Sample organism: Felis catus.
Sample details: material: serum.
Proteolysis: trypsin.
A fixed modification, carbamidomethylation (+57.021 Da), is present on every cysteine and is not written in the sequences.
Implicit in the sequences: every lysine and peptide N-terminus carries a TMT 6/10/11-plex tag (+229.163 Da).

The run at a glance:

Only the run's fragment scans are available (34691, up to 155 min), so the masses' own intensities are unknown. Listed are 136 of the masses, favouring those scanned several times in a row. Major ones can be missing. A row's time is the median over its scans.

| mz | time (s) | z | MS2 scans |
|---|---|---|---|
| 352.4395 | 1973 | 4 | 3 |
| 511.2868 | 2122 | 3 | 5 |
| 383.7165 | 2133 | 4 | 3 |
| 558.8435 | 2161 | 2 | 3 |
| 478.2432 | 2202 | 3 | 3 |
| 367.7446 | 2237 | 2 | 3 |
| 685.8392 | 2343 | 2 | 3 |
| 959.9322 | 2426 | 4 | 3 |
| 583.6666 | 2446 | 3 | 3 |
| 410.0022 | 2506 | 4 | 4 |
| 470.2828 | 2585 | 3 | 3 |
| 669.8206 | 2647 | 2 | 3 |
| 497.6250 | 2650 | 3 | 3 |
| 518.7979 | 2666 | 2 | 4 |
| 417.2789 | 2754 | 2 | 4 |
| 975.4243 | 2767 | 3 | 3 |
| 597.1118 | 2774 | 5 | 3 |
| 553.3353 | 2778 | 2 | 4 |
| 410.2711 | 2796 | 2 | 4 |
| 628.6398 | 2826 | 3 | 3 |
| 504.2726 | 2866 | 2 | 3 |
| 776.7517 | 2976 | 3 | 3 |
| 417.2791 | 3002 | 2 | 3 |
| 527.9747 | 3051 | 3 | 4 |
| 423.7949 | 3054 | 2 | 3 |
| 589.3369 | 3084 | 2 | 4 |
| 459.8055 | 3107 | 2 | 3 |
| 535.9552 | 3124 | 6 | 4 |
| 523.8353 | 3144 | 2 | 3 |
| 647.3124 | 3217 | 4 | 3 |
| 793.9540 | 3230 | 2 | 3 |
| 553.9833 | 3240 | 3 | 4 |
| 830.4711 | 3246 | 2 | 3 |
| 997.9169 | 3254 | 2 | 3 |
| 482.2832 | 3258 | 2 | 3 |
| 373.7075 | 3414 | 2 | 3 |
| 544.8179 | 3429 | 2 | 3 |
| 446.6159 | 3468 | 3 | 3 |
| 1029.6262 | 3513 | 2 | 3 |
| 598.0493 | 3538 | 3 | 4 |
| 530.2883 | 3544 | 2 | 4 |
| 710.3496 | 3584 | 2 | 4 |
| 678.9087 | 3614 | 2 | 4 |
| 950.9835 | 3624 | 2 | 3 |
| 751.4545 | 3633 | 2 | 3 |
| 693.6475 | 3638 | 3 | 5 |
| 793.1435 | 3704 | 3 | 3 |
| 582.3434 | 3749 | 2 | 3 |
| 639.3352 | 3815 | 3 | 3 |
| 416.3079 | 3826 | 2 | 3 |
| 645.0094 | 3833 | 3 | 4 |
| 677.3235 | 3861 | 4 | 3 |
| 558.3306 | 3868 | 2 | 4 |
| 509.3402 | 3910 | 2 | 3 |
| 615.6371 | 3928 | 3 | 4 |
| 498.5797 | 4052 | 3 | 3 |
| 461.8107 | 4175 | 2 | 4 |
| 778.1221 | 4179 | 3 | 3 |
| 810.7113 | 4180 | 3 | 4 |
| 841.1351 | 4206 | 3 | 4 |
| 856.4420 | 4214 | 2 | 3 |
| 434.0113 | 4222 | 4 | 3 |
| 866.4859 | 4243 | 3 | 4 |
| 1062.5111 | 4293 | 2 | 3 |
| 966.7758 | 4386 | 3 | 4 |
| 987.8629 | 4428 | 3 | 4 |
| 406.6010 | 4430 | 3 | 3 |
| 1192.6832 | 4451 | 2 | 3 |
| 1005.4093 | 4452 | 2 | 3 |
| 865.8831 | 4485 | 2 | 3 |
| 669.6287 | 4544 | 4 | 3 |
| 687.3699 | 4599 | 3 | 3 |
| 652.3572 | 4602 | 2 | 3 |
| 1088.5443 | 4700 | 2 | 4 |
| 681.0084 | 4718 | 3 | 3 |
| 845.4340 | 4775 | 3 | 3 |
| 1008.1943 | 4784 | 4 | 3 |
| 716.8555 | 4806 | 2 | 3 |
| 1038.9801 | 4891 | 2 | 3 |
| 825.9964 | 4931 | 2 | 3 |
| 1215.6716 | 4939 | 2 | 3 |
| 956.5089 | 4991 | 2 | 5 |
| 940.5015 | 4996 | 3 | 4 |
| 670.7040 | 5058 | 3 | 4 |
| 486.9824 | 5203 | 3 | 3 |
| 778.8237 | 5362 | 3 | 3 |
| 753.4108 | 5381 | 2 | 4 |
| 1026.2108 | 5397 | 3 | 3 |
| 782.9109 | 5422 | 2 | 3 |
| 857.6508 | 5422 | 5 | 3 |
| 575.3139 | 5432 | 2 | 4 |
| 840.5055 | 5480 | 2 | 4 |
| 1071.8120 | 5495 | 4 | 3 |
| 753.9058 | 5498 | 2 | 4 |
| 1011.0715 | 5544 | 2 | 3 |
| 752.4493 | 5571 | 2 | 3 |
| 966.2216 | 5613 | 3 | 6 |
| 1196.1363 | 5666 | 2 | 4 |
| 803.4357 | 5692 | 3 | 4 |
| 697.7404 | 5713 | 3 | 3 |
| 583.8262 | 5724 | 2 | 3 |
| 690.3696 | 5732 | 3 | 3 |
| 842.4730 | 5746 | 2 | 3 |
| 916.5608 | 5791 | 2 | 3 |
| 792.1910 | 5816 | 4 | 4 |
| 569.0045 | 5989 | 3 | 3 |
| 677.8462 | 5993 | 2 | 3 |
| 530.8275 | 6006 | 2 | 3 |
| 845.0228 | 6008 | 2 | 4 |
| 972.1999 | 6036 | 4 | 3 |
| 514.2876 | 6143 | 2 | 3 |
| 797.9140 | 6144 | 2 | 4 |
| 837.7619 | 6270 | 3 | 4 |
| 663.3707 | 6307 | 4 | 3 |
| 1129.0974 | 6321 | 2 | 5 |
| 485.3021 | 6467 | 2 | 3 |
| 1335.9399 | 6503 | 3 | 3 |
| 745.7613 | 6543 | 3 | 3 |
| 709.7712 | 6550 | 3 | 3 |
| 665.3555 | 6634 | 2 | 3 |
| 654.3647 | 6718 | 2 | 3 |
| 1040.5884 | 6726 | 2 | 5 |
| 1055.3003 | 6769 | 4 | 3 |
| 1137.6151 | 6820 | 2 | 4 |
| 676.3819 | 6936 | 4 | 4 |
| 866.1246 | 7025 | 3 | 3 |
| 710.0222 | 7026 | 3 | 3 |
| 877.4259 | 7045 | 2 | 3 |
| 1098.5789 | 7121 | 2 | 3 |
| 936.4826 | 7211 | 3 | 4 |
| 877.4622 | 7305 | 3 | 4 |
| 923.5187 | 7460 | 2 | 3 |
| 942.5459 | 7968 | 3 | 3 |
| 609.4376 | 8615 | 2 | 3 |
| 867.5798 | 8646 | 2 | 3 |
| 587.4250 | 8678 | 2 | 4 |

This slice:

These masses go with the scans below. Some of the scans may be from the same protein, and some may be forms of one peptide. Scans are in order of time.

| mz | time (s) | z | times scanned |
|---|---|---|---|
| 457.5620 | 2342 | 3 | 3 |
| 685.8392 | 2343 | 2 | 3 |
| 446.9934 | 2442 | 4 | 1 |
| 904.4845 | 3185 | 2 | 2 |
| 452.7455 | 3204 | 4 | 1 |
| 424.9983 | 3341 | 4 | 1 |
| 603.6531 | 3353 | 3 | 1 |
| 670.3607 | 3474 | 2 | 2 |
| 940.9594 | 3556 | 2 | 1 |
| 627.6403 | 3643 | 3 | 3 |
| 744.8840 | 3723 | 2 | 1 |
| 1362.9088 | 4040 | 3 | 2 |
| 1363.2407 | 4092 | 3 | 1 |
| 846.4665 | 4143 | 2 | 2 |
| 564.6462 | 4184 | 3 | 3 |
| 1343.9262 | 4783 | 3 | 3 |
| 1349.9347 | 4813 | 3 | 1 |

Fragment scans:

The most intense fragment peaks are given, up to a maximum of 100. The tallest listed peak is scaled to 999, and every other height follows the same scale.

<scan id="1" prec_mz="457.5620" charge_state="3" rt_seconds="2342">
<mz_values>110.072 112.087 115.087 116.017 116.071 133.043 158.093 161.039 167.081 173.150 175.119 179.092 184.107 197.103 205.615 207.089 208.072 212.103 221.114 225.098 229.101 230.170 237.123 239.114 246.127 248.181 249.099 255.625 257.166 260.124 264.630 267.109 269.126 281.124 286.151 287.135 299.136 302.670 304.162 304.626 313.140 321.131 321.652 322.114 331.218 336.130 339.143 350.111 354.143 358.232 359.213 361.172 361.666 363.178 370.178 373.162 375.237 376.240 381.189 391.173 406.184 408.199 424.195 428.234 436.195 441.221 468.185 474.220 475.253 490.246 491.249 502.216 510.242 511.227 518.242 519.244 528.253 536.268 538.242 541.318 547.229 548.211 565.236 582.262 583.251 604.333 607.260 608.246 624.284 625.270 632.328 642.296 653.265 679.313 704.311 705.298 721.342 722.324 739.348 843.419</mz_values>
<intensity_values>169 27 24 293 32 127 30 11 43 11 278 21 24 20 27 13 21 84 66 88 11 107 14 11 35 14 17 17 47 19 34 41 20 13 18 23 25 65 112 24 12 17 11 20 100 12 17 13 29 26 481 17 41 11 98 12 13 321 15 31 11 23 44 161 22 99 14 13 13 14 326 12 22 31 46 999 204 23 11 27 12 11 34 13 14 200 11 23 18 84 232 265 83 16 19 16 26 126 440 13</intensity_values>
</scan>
Candidates:
  ECIPNSHER (0.99)
Protein: Serotransferrin (TF, A0ABI7XZV6)
Annotation:
m/z 110.072: immonium H
m/z 112.087: immonium R-NH3
m/z 133.043: immonium C(cam)
m/z 158.093: y1-NH3
m/z 175.119: y1
m/z 184.107: internal PN-CO
m/z 197.103: internal SH-CO
m/z 207.089: internal SH-H2O
m/z 212.103: internal PN
m/z 221.114: y3++
m/z 225.098: internal SH
m/z 230.170: tag ion
m/z 239.114: internal HE-CO
m/z 249.099: internal HE-H2O
m/z 255.625: y4-H2O++
m/z 264.630: y4++
m/z 267.109: internal HE
m/z 281.124: internal PNS-H2O
m/z 286.151: y2-H2O
m/z 287.135: y2-NH3
m/z 299.136: internal PNS
m/z 304.162: y2
m/z 313.140: y5-NH3++
m/z 321.131: internal NSH-H2O
m/z 321.652: y5++
m/z 331.218: a1
m/z 336.130: internal SHE-H2O
m/z 339.143: internal NSH
m/z 354.143: internal SHE
m/z 359.213: b1
m/z 361.172: y6-H2O++
m/z 361.666: y6-NH3++
m/z 370.178: y6++
m/z 424.195: y3-NH3
m/z 436.195: internal PNSH
m/z 441.221: y3
m/z 468.185: internal NSHE
m/z 491.249: a2
m/z 510.242: y4-H2O
m/z 511.227: y4-NH3
m/z 519.244: b2
m/z 528.253: y4
m/z 565.236: internal PNSHE
m/z 604.333: a3
m/z 624.284: y5-H2O
m/z 625.270: y5-NH3
m/z 632.328: b3
m/z 642.296: y5
m/z 721.342: y6-H2O
m/z 722.324: y6-NH3
m/z 739.348: y6
m/z 843.419: b5

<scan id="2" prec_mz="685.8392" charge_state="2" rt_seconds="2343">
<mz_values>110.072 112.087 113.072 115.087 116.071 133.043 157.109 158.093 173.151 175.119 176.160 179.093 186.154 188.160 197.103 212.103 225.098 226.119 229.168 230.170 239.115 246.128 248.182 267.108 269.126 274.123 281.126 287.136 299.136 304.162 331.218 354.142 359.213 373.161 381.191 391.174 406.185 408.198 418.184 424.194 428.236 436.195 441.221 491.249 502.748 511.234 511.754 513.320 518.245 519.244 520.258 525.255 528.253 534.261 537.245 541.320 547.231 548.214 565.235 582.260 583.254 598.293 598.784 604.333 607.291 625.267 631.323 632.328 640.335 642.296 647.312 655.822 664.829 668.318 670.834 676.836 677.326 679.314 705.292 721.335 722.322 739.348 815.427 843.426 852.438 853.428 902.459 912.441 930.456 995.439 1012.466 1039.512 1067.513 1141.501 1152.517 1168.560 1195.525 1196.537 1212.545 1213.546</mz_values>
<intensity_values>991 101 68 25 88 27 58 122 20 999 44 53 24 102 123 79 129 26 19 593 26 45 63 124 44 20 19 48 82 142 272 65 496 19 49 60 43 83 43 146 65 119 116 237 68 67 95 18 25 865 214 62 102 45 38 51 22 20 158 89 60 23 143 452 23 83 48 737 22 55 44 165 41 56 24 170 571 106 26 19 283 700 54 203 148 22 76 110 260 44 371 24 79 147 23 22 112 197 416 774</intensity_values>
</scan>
Same neutral mass as scan 1, at another charge and at about the same time. Shared peaks include scan 1's b3, b5, y1, y2, y3, y4, y5 and y6.
Candidates:
  ECIPNSHER (0.99)
Protein: Serotransferrin (TF, A0ABI7XZV6)
Annotation:
m/z 110.072: immonium H
m/z 112.087: immonium R-NH3
m/z 133.043: immonium C(cam)
m/z 157.109: y1-H2O
m/z 158.093: y1-NH3
m/z 175.119: y1
m/z 197.103: internal SH-CO
m/z 212.103: internal PN
m/z 225.098: internal SH
m/z 230.170: tag ion
m/z 239.115: internal HE-CO
m/z 246.128: internal CI-CO
m/z 267.108: internal HE
m/z 274.123: internal CI
m/z 281.126: internal PNS-H2O
m/z 287.136: y2-NH3
m/z 299.136: internal PNS
m/z 304.162: y2
m/z 331.218: a1
m/z 354.142: internal SHE
m/z 359.213: b1
m/z 424.194: y3-NH3
m/z 436.195: internal PNSH
m/z 441.221: y3
m/z 491.249: a2
m/z 519.244: b2
m/z 525.255: b7-H2O++
m/z 528.253: y4
m/z 534.261: b7++
m/z 565.235: internal PNSHE
m/z 598.784: b8++
m/z 604.333: a3
m/z 625.267: y5-NH3
m/z 632.328: b3
m/z 642.296: y5
m/z 676.836: prec-H2O++
m/z 677.326: prec-NH3++
m/z 721.335: y6-H2O
m/z 722.322: y6-NH3
m/z 739.348: y6
m/z 815.427: a5
m/z 843.426: b5
m/z 852.438: y7
m/z 902.459: a6
m/z 912.441: b6-H2O
m/z 930.456: b6
m/z 995.439: y8-NH3
m/z 1012.466: y8
m/z 1067.513: b7

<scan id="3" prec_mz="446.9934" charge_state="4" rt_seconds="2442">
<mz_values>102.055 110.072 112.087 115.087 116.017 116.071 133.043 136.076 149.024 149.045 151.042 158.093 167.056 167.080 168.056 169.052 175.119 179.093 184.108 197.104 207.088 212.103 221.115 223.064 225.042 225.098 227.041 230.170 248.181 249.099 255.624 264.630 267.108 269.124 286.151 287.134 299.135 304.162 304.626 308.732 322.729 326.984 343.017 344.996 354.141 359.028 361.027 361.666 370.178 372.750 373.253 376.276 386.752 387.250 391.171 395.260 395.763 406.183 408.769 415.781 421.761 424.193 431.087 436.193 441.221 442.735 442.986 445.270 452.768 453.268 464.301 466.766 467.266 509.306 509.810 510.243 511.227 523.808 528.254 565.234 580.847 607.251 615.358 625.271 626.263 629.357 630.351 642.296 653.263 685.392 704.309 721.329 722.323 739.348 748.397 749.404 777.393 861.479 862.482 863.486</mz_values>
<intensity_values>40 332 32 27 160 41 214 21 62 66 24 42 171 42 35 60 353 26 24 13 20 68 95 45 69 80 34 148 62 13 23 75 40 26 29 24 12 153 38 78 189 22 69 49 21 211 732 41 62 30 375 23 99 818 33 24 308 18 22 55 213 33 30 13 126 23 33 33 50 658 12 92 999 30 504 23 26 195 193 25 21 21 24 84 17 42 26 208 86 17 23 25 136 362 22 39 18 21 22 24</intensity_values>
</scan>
Compared with scan 1, this peptide measures about 414.28 Da heavier. Recurring here: that scan's y2, y3, y3++, y4, y4++, y5, y6 and y6++.
Candidates:
  GKECIPNSHER (0.99)
Protein: Serotransferrin (TF, A0ABI7XZV6)
Annotation:
m/z 102.055: immonium E
m/z 110.072: immonium H
m/z 112.087: immonium R-NH3
m/z 133.043: immonium C(cam)
m/z 158.093: y1-NH3
m/z 175.119: y1
m/z 184.108: internal PN-CO
m/z 197.104: internal SH-CO
m/z 207.088: internal SH-H2O
m/z 212.103: internal PN
m/z 221.115: y3++
m/z 225.098: internal SH
m/z 230.170: tag ion
m/z 249.099: internal HE-H2O
m/z 255.624: y4-H2O++
m/z 264.630: y4++
m/z 267.108: internal HE
m/z 286.151: y2-H2O
m/z 287.134: y2-NH3
m/z 299.135: internal PNS
m/z 304.162: y2
m/z 322.729: b2++
m/z 354.141: internal SHE
m/z 361.666: y6-NH3++
m/z 370.178: y6++
m/z 387.250: b3++
m/z 424.193: y3-NH3
m/z 436.193: internal PNSH
m/z 441.221: y3
m/z 442.735: prec-NH3++++
m/z 442.986: prec-NH3++++ isotope
m/z 467.266: b4++
m/z 510.243: y4-H2O
m/z 511.227: y4-NH3
m/z 523.808: b5++
m/z 528.254: y4
m/z 565.234: internal PNSHE
m/z 625.271: y5-NH3
m/z 629.357: b7++
m/z 642.296: y5
m/z 722.323: y6-NH3
m/z 739.348: y6

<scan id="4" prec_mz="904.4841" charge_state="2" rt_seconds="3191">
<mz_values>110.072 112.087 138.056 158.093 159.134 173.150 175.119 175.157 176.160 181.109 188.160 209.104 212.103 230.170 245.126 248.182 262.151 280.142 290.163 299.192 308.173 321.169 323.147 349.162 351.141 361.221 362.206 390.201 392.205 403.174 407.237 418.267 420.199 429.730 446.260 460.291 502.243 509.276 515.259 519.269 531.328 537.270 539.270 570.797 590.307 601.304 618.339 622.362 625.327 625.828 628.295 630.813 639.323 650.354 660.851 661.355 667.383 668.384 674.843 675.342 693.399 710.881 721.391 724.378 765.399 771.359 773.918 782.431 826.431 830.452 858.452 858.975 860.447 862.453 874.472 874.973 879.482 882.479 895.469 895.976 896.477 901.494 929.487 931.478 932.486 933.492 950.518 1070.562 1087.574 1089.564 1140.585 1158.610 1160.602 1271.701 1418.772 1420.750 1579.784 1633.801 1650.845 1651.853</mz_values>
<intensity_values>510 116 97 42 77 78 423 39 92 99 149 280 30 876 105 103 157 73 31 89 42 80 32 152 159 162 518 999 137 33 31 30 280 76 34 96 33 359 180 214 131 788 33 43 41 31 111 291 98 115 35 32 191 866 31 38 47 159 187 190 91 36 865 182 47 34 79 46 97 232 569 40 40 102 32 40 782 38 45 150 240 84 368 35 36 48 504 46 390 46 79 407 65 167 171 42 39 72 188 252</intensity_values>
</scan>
Candidates:
  CFLAHAPNHAVVSR (0.99)
Protein: Serotransferrin (TF, A0ABI7XZV6)
Annotation:
m/z 110.072: immonium H
m/z 112.087: immonium R-NH3
m/z 158.093: y1-NH3
m/z 175.119: y1
m/z 181.109: internal AH-CO
m/z 209.104: internal AH
m/z 212.103: internal PN
m/z 230.170: tag ion
m/z 245.126: y2-NH3
m/z 262.151: y2
m/z 280.142: internal AHA
m/z 308.173: internal HAV
m/z 323.147: internal NHA
m/z 349.162: internal PNH
m/z 361.221: y3
m/z 362.206: a1
m/z 390.201: b1
m/z 420.199: internal HAPN
m/z 460.291: y4
m/z 509.276: a2
m/z 519.269: internal PNHAV
m/z 531.328: y5
m/z 537.270: b2
m/z 570.797: b8++
m/z 618.339: internal PNHAVV
m/z 622.362: a3
m/z 630.813: b9-NH3++
m/z 639.323: b9++
m/z 650.354: b3
m/z 668.384: y6
m/z 674.843: b10++
m/z 675.342: b10++ isotope
m/z 693.399: a4
m/z 721.391: b4
m/z 724.378: b11++
m/z 765.399: y7-NH3
m/z 773.918: b12++
m/z 782.431: y7
m/z 830.452: a5
m/z 858.452: b5
m/z 862.453: y8-NH3
m/z 879.482: y8
m/z 895.976: prec-NH3++
m/z 896.477: prec-NH3++ isotope
m/z 901.494: a6
m/z 929.487: b6
m/z 933.492: y9-NH3
m/z 950.518: y9
m/z 1070.562: y10-NH3
m/z 1087.574: y10
m/z 1140.585: b8
m/z 1158.610: y11
m/z 1271.701: y12
m/z 1418.772: y13

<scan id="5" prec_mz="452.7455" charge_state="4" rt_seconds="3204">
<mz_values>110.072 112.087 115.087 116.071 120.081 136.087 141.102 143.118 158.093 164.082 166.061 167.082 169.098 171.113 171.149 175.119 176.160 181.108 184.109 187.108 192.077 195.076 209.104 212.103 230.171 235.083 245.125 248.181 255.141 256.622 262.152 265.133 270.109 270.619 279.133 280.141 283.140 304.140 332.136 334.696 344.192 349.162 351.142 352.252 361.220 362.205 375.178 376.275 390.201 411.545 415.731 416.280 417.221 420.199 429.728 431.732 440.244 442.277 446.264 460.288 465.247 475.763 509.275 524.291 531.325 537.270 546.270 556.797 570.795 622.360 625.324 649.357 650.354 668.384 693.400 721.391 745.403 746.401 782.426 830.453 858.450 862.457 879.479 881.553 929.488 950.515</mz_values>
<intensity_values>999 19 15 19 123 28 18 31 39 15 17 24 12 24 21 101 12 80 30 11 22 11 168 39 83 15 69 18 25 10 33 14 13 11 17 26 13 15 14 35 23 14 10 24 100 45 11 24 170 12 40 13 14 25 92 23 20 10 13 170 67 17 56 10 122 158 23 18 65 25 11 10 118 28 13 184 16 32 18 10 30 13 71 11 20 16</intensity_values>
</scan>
Same neutral mass as scan 4, in a different charge state and at about the same time. The peaks in common include that scan's y2, y3, y4, y5, y6, y7, y8 and y9.
Candidates:
  CFLAHAPNHAVVSR (0.99)
Protein: Serotransferrin (TF, A0ABI7XZV6)
Annotation:
m/z 110.072: immonium H
m/z 112.087: immonium R-NH3
m/z 120.081: immonium F
m/z 141.102: internal AP-CO
m/z 143.118: internal AV-CO
m/z 158.093: y1-NH3
m/z 169.098: internal AP
m/z 171.113: internal AV
m/z 175.119: y1
m/z 181.108: internal AH-CO
m/z 184.109: internal PN-CO
m/z 187.108: internal VS
m/z 209.104: internal AH
m/z 212.103: internal PN
m/z 230.171: tag ion
m/z 245.125: y2-NH3
m/z 262.152: y2
m/z 280.141: internal AHA
m/z 283.140: internal APN
m/z 334.696: y6++
m/z 344.192: y3-NH3
m/z 349.162: internal PNH
m/z 361.220: y3
m/z 362.205: a1
m/z 390.201: b1
m/z 420.199: internal HAPN
m/z 429.728: b5++
m/z 431.732: y8-NH3++
m/z 440.244: y8++
m/z 442.277: y4-H2O
m/z 460.288: y4
m/z 465.247: b6++
m/z 475.763: y9++
m/z 509.275: a2
m/z 531.325: y5
m/z 537.270: b2
m/z 570.795: b8++
m/z 622.360: a3
m/z 650.354: b3
m/z 668.384: y6
m/z 693.400: a4
m/z 721.391: b4
m/z 782.426: y7
m/z 830.453: a5
m/z 858.450: b5
m/z 862.457: y8-NH3
m/z 879.479: y8
m/z 929.488: b6
m/z 950.515: y9

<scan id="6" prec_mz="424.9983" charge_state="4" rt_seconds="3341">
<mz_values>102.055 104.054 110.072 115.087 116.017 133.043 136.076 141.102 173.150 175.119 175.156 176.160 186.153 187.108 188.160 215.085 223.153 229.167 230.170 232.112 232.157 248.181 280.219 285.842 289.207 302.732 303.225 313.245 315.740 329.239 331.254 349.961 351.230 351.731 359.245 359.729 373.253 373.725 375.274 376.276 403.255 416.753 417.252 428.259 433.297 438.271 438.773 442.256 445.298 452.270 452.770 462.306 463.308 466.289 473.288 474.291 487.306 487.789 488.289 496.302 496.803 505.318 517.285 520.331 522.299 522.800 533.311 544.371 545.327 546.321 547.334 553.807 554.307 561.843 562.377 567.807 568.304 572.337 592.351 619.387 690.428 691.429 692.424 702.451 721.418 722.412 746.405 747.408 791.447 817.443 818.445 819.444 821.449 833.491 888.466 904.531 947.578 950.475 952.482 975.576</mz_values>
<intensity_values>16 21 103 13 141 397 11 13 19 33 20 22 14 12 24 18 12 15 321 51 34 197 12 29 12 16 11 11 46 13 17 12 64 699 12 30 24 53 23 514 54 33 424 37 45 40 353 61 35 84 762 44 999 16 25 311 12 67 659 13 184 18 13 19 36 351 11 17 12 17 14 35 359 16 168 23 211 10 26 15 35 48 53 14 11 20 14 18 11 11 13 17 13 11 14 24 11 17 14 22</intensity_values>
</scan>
Candidates:
  KDMAACVSK (0.99)
Protein: Serotransferrin (TF, A0ABI7XZV6)
Annotation:
m/z 104.054: immonium M
m/z 133.043: immonium C(cam)
m/z 187.108: internal VS
m/z 223.153: y2-H2O++
m/z 230.170: tag ion
m/z 232.157: y2++
m/z 351.731: b2++
m/z 359.245: y1-NH3
m/z 376.276: y1
m/z 417.252: b3++
m/z 445.298: y2-H2O
m/z 452.770: b4++
m/z 463.308: y2
m/z 488.289: b5++
m/z 544.371: y3-H2O
m/z 562.377: y3
m/z 568.304: b6++
m/z 702.451: b2
m/z 722.412: y4
m/z 833.491: b3
m/z 904.531: b4
m/z 947.578: a5
m/z 975.576: b5

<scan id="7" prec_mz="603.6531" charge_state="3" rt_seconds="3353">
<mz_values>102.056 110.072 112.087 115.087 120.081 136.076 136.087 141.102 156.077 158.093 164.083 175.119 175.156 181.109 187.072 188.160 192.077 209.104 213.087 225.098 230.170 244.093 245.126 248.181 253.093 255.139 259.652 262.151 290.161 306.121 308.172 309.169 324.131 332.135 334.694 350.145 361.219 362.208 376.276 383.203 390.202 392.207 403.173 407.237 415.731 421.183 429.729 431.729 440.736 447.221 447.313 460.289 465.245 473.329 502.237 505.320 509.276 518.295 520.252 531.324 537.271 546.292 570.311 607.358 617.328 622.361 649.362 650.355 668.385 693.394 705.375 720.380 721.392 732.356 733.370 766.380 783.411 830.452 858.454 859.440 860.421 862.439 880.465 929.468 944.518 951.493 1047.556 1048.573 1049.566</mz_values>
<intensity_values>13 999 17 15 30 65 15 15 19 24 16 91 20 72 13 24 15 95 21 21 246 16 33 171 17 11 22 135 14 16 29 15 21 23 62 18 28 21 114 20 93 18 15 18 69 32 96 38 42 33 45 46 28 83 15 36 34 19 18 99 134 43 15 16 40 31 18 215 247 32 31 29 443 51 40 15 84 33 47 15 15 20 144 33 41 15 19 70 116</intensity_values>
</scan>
Compared with scan 4, this peptide measures about 0.98 Da heavier. The peaks in common include scan 4's b4, b5, y1, y2, y3, y4, y5 and y6. Moved by the same mass: that scan's y7 to 783.411, y8 to 880.465, y9 to 951.493.
Candidates:
  CFLAHAPN[Deamidated]HAVVSR (0.99)
Protein: Serotransferrin (TF, A0ABI7XZV6)
Annotation:
m/z 110.072: immonium H
m/z 112.087: immonium R-NH3
m/z 120.081: immonium F
m/z 158.093: y1-NH3
m/z 175.119: y1
m/z 181.109: internal AH-CO
m/z 209.104: internal AH
m/z 213.087: internal PN[Deamidated]
m/z 225.098: internal N[Deamidated]H-CO
m/z 230.170: tag ion
m/z 245.126: y2-NH3
m/z 253.093: internal N[Deamidated]H
m/z 262.151: y2
m/z 308.172: internal HAV
m/z 324.131: internal N[Deamidated]HA
m/z 334.694: y6++
m/z 350.145: internal PN[Deamidated]H
m/z 361.219: y3
m/z 362.208: a1
m/z 383.203: y7-H2O++
m/z 390.202: b1
m/z 392.207: y7++
m/z 407.237: internal HAVV
m/z 421.183: internal HAPN[Deamidated]
m/z 429.729: b5++
m/z 431.729: y8-H2O++
m/z 440.736: y8++
m/z 460.289: y4
m/z 465.245: b6++
m/z 509.276: a2
m/z 520.252: internal PN[Deamidated]HAV
m/z 531.324: y5
m/z 537.271: b2
m/z 622.361: a3
m/z 650.355: b3
m/z 668.385: y6
m/z 693.394: a4
m/z 721.392: b4
m/z 766.380: y7-NH3
m/z 783.411: y7
m/z 830.452: a5
m/z 858.454: b5
m/z 880.465: y8
m/z 951.493: y9

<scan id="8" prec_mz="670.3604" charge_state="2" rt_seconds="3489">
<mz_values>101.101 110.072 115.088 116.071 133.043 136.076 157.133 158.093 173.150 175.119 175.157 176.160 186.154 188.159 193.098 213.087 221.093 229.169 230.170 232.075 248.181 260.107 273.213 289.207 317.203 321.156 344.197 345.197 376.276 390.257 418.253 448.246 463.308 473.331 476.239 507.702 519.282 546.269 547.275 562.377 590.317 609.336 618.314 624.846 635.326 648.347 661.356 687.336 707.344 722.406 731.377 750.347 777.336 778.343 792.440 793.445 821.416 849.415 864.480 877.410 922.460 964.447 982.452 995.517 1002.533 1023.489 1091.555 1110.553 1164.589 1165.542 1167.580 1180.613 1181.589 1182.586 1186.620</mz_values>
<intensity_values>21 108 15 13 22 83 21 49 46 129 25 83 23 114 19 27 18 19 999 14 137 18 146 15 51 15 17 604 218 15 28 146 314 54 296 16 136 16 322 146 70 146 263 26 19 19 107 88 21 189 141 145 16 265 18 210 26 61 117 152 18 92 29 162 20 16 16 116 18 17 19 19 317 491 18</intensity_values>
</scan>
Compared with scan 6, this peptide measures about 357.26 Da lighter. Shared peaks include that scan's y1, y2, y3 and y4. Moved by the same mass: that scan's b2 to 345.197 (b1 here), b3 to 476.239 (b2 here), b4 to 547.275 (b3 here), b5 to 618.314 (b4 here).
Candidates:
  DMAACVSK (0.99)
Protein: Serotransferrin (TF, A0ABI7XZV6)
Annotation:
m/z 133.043: immonium C(cam)
m/z 230.170: tag ion
m/z 232.075: internal AC
m/z 260.107: internal CV
m/z 317.203: a1
m/z 345.197: b1
m/z 376.276: y1
m/z 448.246: a2
m/z 463.308: y2
m/z 476.239: b2
m/z 519.282: a3
m/z 547.275: b3
m/z 562.377: y3
m/z 590.317: a4
m/z 618.314: b4
m/z 661.356: prec-H2O++
m/z 722.406: y4
m/z 750.347: a5
m/z 778.343: b5
m/z 793.445: y5
m/z 849.415: a6
m/z 864.480: y6
m/z 877.410: b6
m/z 964.447: b7
m/z 995.517: y7

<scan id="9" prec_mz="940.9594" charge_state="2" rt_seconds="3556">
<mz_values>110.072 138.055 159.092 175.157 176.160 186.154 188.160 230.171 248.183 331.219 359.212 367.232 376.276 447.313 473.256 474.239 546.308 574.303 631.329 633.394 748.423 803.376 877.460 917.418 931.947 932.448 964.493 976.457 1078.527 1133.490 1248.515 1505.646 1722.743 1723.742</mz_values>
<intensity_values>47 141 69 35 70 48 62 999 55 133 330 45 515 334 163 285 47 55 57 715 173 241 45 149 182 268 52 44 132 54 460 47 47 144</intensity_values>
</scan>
Candidates:
  ENTGGN[Deamidated]NSEDWAK (0.98)
Protein: Serotransferrin (TF, A0ABI7XZV6)
Annotation:
m/z 159.092: immonium W
m/z 230.171: tag ion
m/z 331.219: a1
m/z 359.212: b1
m/z 376.276: y1
m/z 447.313: y2
m/z 473.256: b2
m/z 474.239: y6-NH3++
m/z 546.308: a3
m/z 574.303: b3
m/z 631.329: b4
m/z 633.394: y3
m/z 748.423: y4
m/z 803.376: b6
m/z 877.460: y5
m/z 917.418: b7
m/z 931.947: prec-H2O++
m/z 932.448: prec-NH3++
m/z 964.493: y6
m/z 1078.527: y7
m/z 1133.490: b9
m/z 1248.515: b10
m/z 1505.646: b12

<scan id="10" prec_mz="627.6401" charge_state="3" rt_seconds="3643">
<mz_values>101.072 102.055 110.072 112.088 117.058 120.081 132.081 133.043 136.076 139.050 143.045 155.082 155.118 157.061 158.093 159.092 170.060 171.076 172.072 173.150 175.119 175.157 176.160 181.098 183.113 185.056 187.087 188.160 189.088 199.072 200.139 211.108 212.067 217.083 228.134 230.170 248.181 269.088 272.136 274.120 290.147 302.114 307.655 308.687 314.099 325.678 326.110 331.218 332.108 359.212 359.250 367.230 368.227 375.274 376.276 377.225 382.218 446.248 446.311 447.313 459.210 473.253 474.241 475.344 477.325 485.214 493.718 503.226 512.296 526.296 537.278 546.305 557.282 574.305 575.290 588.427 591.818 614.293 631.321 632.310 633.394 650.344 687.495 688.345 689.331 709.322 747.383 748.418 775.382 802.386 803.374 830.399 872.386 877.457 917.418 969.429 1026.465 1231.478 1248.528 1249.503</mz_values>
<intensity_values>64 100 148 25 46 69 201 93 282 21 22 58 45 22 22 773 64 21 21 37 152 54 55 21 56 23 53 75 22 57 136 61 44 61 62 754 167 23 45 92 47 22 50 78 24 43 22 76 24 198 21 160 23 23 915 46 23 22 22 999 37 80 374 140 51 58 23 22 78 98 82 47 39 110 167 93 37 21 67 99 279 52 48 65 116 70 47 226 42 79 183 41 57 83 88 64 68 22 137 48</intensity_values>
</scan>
The same neutral mass as scan 9, at another charge. A modification may sit on another residue here, which would move the fragments between the two sites. The peaks in common include that scan's b6, b7, b10, y1, y2, y3, y4 and y5.
Candidates:
  EN[Deamidated]TGGNNSEDWAK (0.98)
Protein: Serotransferrin (TF, A0ABI7XZV6)
Annotation:
m/z 102.055: immonium E
m/z 159.092: immonium W
m/z 172.072: internal GN
m/z 189.088: internal N[Deamidated]T-CO
m/z 199.072: internal N[Deamidated]T-H2O
m/z 217.083: internal N[Deamidated]T
m/z 230.170: tag ion
m/z 274.120: internal DW-CO
m/z 302.114: internal DW
m/z 308.687: y3-NH3++
m/z 314.099: internal SED-H2O
m/z 331.218: a1
m/z 332.108: internal SED
m/z 359.212: b1
m/z 359.250: y1-NH3
m/z 376.276: y1
m/z 446.248: a2
m/z 447.313: y2
m/z 474.241: b2
m/z 557.282: b3-H2O
m/z 575.290: b3
m/z 614.293: b4-H2O
m/z 632.310: b4
m/z 633.394: y3
m/z 689.331: b5
m/z 748.418: y4
m/z 775.382: a6
m/z 803.374: b6
m/z 877.457: y5
m/z 917.418: b7
m/z 1248.528: b10

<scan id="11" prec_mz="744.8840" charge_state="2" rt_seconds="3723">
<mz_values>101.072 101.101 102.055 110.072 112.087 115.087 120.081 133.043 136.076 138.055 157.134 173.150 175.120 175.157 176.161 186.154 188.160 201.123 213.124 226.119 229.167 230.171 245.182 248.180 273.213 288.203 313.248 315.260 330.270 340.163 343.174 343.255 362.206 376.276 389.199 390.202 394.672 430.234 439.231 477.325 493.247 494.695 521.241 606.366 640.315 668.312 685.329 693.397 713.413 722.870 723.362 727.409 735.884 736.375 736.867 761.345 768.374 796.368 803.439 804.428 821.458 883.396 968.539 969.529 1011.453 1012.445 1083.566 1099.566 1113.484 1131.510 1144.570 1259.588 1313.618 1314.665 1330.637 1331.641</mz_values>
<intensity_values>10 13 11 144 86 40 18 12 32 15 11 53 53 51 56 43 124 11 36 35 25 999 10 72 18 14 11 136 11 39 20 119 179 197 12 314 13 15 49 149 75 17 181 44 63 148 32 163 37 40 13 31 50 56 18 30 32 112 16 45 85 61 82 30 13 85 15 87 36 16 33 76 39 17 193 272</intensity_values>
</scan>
Candidates:
  CMFQSETK (0.99)
Protein: Serotransferrin (TF, A0ABI7XZV6)
Annotation:
m/z 101.072: immonium Q
m/z 102.055: immonium E
m/z 120.081: immonium F
m/z 133.043: immonium C(cam)
m/z 230.171: tag ion
m/z 362.206: a1
m/z 376.276: y1
m/z 390.202: b1
m/z 477.325: y2
m/z 493.247: a2
m/z 521.241: b2
m/z 606.366: y3
m/z 640.315: a3
m/z 668.312: b3
m/z 693.397: y4
m/z 735.884: prec-H2O++
m/z 736.375: prec-NH3++
m/z 768.374: a4
m/z 796.368: b4
m/z 803.439: y5-H2O
m/z 804.428: y5-NH3
m/z 821.458: y5
m/z 883.396: b5
m/z 1012.445: b6
m/z 1099.566: y7
m/z 1113.484: b7

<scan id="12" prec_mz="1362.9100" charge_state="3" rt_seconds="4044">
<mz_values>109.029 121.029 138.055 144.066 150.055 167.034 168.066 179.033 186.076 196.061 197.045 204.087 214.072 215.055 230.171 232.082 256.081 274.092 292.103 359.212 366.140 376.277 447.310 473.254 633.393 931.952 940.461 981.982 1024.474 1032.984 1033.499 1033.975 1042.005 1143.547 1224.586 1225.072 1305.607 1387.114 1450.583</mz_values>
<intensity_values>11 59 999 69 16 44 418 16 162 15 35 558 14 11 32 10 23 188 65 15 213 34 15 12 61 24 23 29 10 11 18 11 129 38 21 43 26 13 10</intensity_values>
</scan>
Candidates:
  ENTGGN[Glycan:HexNAc4Hex5NeuAc2]NSEDWAK picked at isotope +2 (0.90)
Protein: Serotransferrin (TF, A0ABI7XZV6)
Annotation:
m/z 138.055: oxonium HexNAc fragment
m/z 144.066: oxonium HexNAc fragment
m/z 168.066: oxonium HexNAc-2H2O
m/z 186.076: oxonium HexNAc-H2O
m/z 204.087: oxonium HexNAc
m/z 230.171: tag ion
m/z 274.092: oxonium NeuAc-H2O
m/z 292.103: oxonium NeuAc
m/z 359.212: b1
m/z 366.140: oxonium HexHexNAc
m/z 376.277: y1
m/z 447.310: y2
m/z 473.254: b2
m/z 633.393: y3
m/z 940.461: Y0++
m/z 1042.005: Y1++
m/z 1143.547: Y2++
m/z 1224.586: Y3++
m/z 1305.607: Y4++

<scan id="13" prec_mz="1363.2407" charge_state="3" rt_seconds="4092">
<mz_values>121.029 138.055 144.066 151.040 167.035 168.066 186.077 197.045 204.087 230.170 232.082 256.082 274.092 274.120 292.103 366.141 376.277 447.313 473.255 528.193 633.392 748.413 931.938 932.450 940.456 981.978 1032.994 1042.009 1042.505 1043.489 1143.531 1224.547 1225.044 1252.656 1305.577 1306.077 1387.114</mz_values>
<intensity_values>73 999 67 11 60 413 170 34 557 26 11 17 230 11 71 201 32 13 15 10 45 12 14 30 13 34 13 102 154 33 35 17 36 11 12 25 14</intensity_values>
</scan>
Candidates:
  ENTGGNNSEDWAK, glycosylated (about 2206 Da of glycan, composition uncertain), taking the precursor as the M+2 isotope peak (0.90)
Protein: Serotransferrin (TF, A0ABI7XZV6)
Annotation:
m/z 138.055: oxonium HexNAc fragment
m/z 144.066: oxonium HexNAc fragment
m/z 168.066: oxonium HexNAc-2H2O
m/z 186.077: oxonium HexNAc-H2O
m/z 204.087: oxonium HexNAc
m/z 230.170: tag ion
m/z 274.092: oxonium NeuAc-H2O
m/z 292.103: oxonium NeuAc
m/z 366.141: oxonium HexHexNAc
m/z 376.277: y1
m/z 447.313: y2
m/z 473.255: b2
m/z 528.193: oxonium Hex2HexNAc
m/z 633.392: y3
m/z 748.413: y4
m/z 940.456: Y0++
m/z 1042.009: Y1++
m/z 1042.505: Y1++ isotope
m/z 1143.531: Y2++

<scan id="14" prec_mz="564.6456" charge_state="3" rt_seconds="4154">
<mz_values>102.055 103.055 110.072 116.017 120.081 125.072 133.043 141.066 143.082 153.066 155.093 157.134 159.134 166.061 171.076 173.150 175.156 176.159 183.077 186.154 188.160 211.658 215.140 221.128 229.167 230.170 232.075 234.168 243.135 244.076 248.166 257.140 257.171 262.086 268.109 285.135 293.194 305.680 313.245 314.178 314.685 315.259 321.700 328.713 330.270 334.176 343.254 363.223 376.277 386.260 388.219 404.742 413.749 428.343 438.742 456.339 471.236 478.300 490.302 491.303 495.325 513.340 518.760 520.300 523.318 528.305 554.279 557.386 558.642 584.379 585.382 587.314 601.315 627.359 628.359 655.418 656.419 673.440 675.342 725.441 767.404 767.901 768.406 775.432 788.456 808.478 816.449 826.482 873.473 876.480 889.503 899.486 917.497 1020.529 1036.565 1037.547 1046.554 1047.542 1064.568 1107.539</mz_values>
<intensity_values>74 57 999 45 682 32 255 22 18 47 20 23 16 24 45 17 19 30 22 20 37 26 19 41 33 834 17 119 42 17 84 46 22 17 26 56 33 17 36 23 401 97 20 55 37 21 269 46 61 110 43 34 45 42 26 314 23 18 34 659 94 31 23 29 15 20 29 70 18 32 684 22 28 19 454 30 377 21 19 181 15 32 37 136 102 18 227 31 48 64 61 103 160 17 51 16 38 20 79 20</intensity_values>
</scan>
Candidates:
  LLEACTFHKD (0.99)
Protein: Serotransferrin (TF, A0ABI7XZV6)
Annotation:
m/z 102.055: immonium E
m/z 110.072: immonium H
m/z 120.081: immonium F
m/z 133.043: immonium C(cam)
m/z 215.140: internal LE-CO
m/z 230.170: tag ion
m/z 232.075: internal AC
m/z 243.135: internal LE
m/z 244.076: internal CT-H2O
m/z 257.140: internal FH-CO
m/z 262.086: internal CT
m/z 285.135: internal FH
m/z 305.680: y3-H2O++
m/z 314.685: y3++
m/z 315.259: a1
m/z 343.254: b1
m/z 388.219: y4++
m/z 428.343: a2
m/z 438.742: y5++
m/z 456.339: b2
m/z 491.303: y2
m/z 495.325: internal HK
m/z 518.760: y6++
m/z 554.279: y7++
m/z 557.386: a3
m/z 558.642: prec-H2O+++
m/z 585.382: b3
m/z 601.315: b8++
m/z 628.359: y3
m/z 656.419: b4
m/z 675.342: y9++
m/z 775.432: y4
m/z 788.456: a5
m/z 816.449: b5
m/z 876.480: y5
m/z 889.503: a6
m/z 899.486: b6-H2O
m/z 917.497: b6
m/z 1036.565: a7
m/z 1046.554: b7-H2O
m/z 1064.568: b7
m/z 1107.539: y7

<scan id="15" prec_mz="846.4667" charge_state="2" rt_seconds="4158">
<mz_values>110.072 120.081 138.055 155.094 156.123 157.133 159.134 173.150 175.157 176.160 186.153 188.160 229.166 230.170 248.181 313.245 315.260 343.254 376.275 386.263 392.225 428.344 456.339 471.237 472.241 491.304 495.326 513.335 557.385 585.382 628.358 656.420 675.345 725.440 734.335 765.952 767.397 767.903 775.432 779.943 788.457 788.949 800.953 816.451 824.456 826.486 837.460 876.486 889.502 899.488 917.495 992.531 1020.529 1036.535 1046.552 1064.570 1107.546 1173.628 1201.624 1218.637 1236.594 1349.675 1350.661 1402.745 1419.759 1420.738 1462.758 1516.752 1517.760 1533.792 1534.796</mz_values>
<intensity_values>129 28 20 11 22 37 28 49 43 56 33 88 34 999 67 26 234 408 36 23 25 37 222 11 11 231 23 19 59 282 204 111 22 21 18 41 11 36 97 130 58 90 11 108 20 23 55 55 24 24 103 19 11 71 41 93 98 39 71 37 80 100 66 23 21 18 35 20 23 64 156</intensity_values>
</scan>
The same neutral mass as scan 14, at another charge and at about the same time. Recurring here: scan 14's b6, b7, y2, y3, y4, y5, y7 and y9++.
Candidates:
  LLEACTFHKD (0.99)
Protein: Serotransferrin (TF, A0ABI7XZV6)
Annotation:
m/z 110.072: immonium H
m/z 120.081: immonium F
m/z 230.170: tag ion
m/z 315.260: a1
m/z 343.254: b1
m/z 428.344: a2
m/z 456.339: b2
m/z 491.304: y2
m/z 495.326: internal HK
m/z 557.385: a3
m/z 585.382: b3
m/z 628.358: y3
m/z 656.420: b4
m/z 675.345: y9++
m/z 775.432: y4
m/z 779.943: b9++
m/z 788.457: a5
m/z 816.451: b5
m/z 837.460: prec-H2O++
m/z 876.486: y5
m/z 889.502: a6
m/z 899.488: b6-H2O
m/z 917.495: b6
m/z 1046.552: b7-H2O
m/z 1064.570: b7
m/z 1107.546: y7
m/z 1173.628: a8
m/z 1201.624: b8
m/z 1236.594: y8
m/z 1349.675: y9

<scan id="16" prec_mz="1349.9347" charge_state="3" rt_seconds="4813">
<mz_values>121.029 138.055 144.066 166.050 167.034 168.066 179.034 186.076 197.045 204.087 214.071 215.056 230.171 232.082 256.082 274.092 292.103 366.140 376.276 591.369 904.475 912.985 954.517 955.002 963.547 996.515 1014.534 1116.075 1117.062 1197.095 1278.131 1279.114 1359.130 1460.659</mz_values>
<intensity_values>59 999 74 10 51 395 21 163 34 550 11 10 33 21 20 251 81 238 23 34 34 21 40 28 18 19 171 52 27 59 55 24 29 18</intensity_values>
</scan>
Candidates:
  NSSLCALCVGSAK carrying about 2223 Da of N-glycan of unsettled composition (0.90)
Protein: Serotransferrin (TF, A0ABI7XZV6)
Annotation:
m/z 138.055: oxonium HexNAc fragment
m/z 144.066: oxonium HexNAc fragment
m/z 168.066: oxonium HexNAc-2H2O
m/z 186.076: oxonium HexNAc-H2O
m/z 204.087: oxonium HexNAc
m/z 230.171: tag ion
m/z 366.140: oxonium HexHexNAc
m/z 376.276: y1
m/z 591.369: y4
m/z 912.985: Y0++
m/z 963.547: y7
m/z 1014.534: Y1++
m/z 1116.075: Y2++
m/z 1197.095: Y3++
m/z 1278.131: Y4++
m/z 1359.130: Y5++

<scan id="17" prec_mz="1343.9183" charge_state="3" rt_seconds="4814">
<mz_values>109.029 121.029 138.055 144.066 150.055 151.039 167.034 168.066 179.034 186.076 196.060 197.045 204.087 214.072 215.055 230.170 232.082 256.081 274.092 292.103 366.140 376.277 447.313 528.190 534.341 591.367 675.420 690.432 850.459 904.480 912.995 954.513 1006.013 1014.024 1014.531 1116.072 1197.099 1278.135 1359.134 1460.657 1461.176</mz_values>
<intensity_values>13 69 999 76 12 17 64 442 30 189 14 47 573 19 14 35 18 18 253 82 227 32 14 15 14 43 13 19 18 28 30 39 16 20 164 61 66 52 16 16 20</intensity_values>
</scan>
Candidates:
  N[Glycan:HexNAc4Hex5NeuAc2]SSLCALCVGSAK (0.90)
Protein: Serotransferrin (TF, A0ABI7XZV6)
Annotation:
m/z 138.055: oxonium HexNAc fragment
m/z 144.066: oxonium HexNAc fragment
m/z 168.066: oxonium HexNAc-2H2O
m/z 186.076: oxonium HexNAc-H2O
m/z 204.087: oxonium HexNAc
m/z 230.170: tag ion
m/z 274.092: oxonium NeuAc-H2O
m/z 292.103: oxonium NeuAc
m/z 366.140: oxonium HexHexNAc
m/z 376.277: y1
m/z 447.313: y2
m/z 528.190: oxonium Hex2HexNAc
m/z 534.341: y3
m/z 591.367: y4
m/z 690.432: y5
m/z 850.459: y6
m/z 912.995: Y0++
m/z 1014.531: Y1++
m/z 1116.072: Y2++
m/z 1197.099: Y3++
m/z 1278.135: Y4++
m/z 1359.134: Y5++

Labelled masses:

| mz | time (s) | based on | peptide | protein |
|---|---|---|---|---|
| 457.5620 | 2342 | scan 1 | ECIPNSHER | Serotransferrin (A0ABI7XZV6) |
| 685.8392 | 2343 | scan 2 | ECIPNSHER | Serotransferrin (A0ABI7XZV6) |
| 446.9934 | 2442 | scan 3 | GKECIPNSHER | Serotransferrin (A0ABI7XZV6) |
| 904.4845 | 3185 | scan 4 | CFLAHAPNHAVVSR | Serotransferrin (A0ABI7XZV6) |
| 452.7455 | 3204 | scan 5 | CFLAHAPNHAVVSR | Serotransferrin (A0ABI7XZV6) |
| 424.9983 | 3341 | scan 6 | KDMAACVSK | Serotransferrin (A0ABI7XZV6) |
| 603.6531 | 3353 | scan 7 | CFLAHAPN[Deamidated]HAVVSR | Serotransferrin (A0ABI7XZV6) |
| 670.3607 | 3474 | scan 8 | DMAACVSK | Serotransferrin (A0ABI7XZV6) |
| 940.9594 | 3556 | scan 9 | ENTGGN[Deamidated]NSEDWAK | Serotransferrin (A0ABI7XZV6) |
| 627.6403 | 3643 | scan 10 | EN[Deamidated]TGGNNSEDWAK | Serotransferrin (A0ABI7XZV6) |
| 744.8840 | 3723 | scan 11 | CMFQSETK | Serotransferrin (A0ABI7XZV6) |
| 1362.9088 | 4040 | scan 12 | ENTGGN[Glycan:HexNAc4Hex5NeuAc2]NSEDWAK picked at isotope +2 | Serotransferrin (A0ABI7XZV6) |
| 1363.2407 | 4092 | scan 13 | ENTGGNNSEDWAK, glycosylated (about 2206 Da of glycan, composition uncertain), taking the precursor as the M+2 isotope peak | Serotransferrin (A0ABI7XZV6) |
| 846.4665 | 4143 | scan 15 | LLEACTFHKD | Serotransferrin (A0ABI7XZV6) |
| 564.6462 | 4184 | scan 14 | LLEACTFHKD | Serotransferrin (A0ABI7XZV6) |
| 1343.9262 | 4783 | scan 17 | N[Glycan:HexNAc4Hex5NeuAc2]SSLCALCVGSAK | Serotransferrin (A0ABI7XZV6) |
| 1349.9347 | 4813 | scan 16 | NSSLCALCVGSAK plus an N-glycan near 2223 Da; its composition is open | Serotransferrin (A0ABI7XZV6) |

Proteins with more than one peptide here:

- Scans 1, 2, 3, 4, 5, 6, 7, 8, 9, 10, 11, 12, 13, 14, 15, 16 and 17: 9 peptides of Serotransferrin (TF, A0ABI7XZV6). These scans cover residues 517-529, 532-542, 569-581, 606-628, 649-656 and 699-708 of its 708 residues.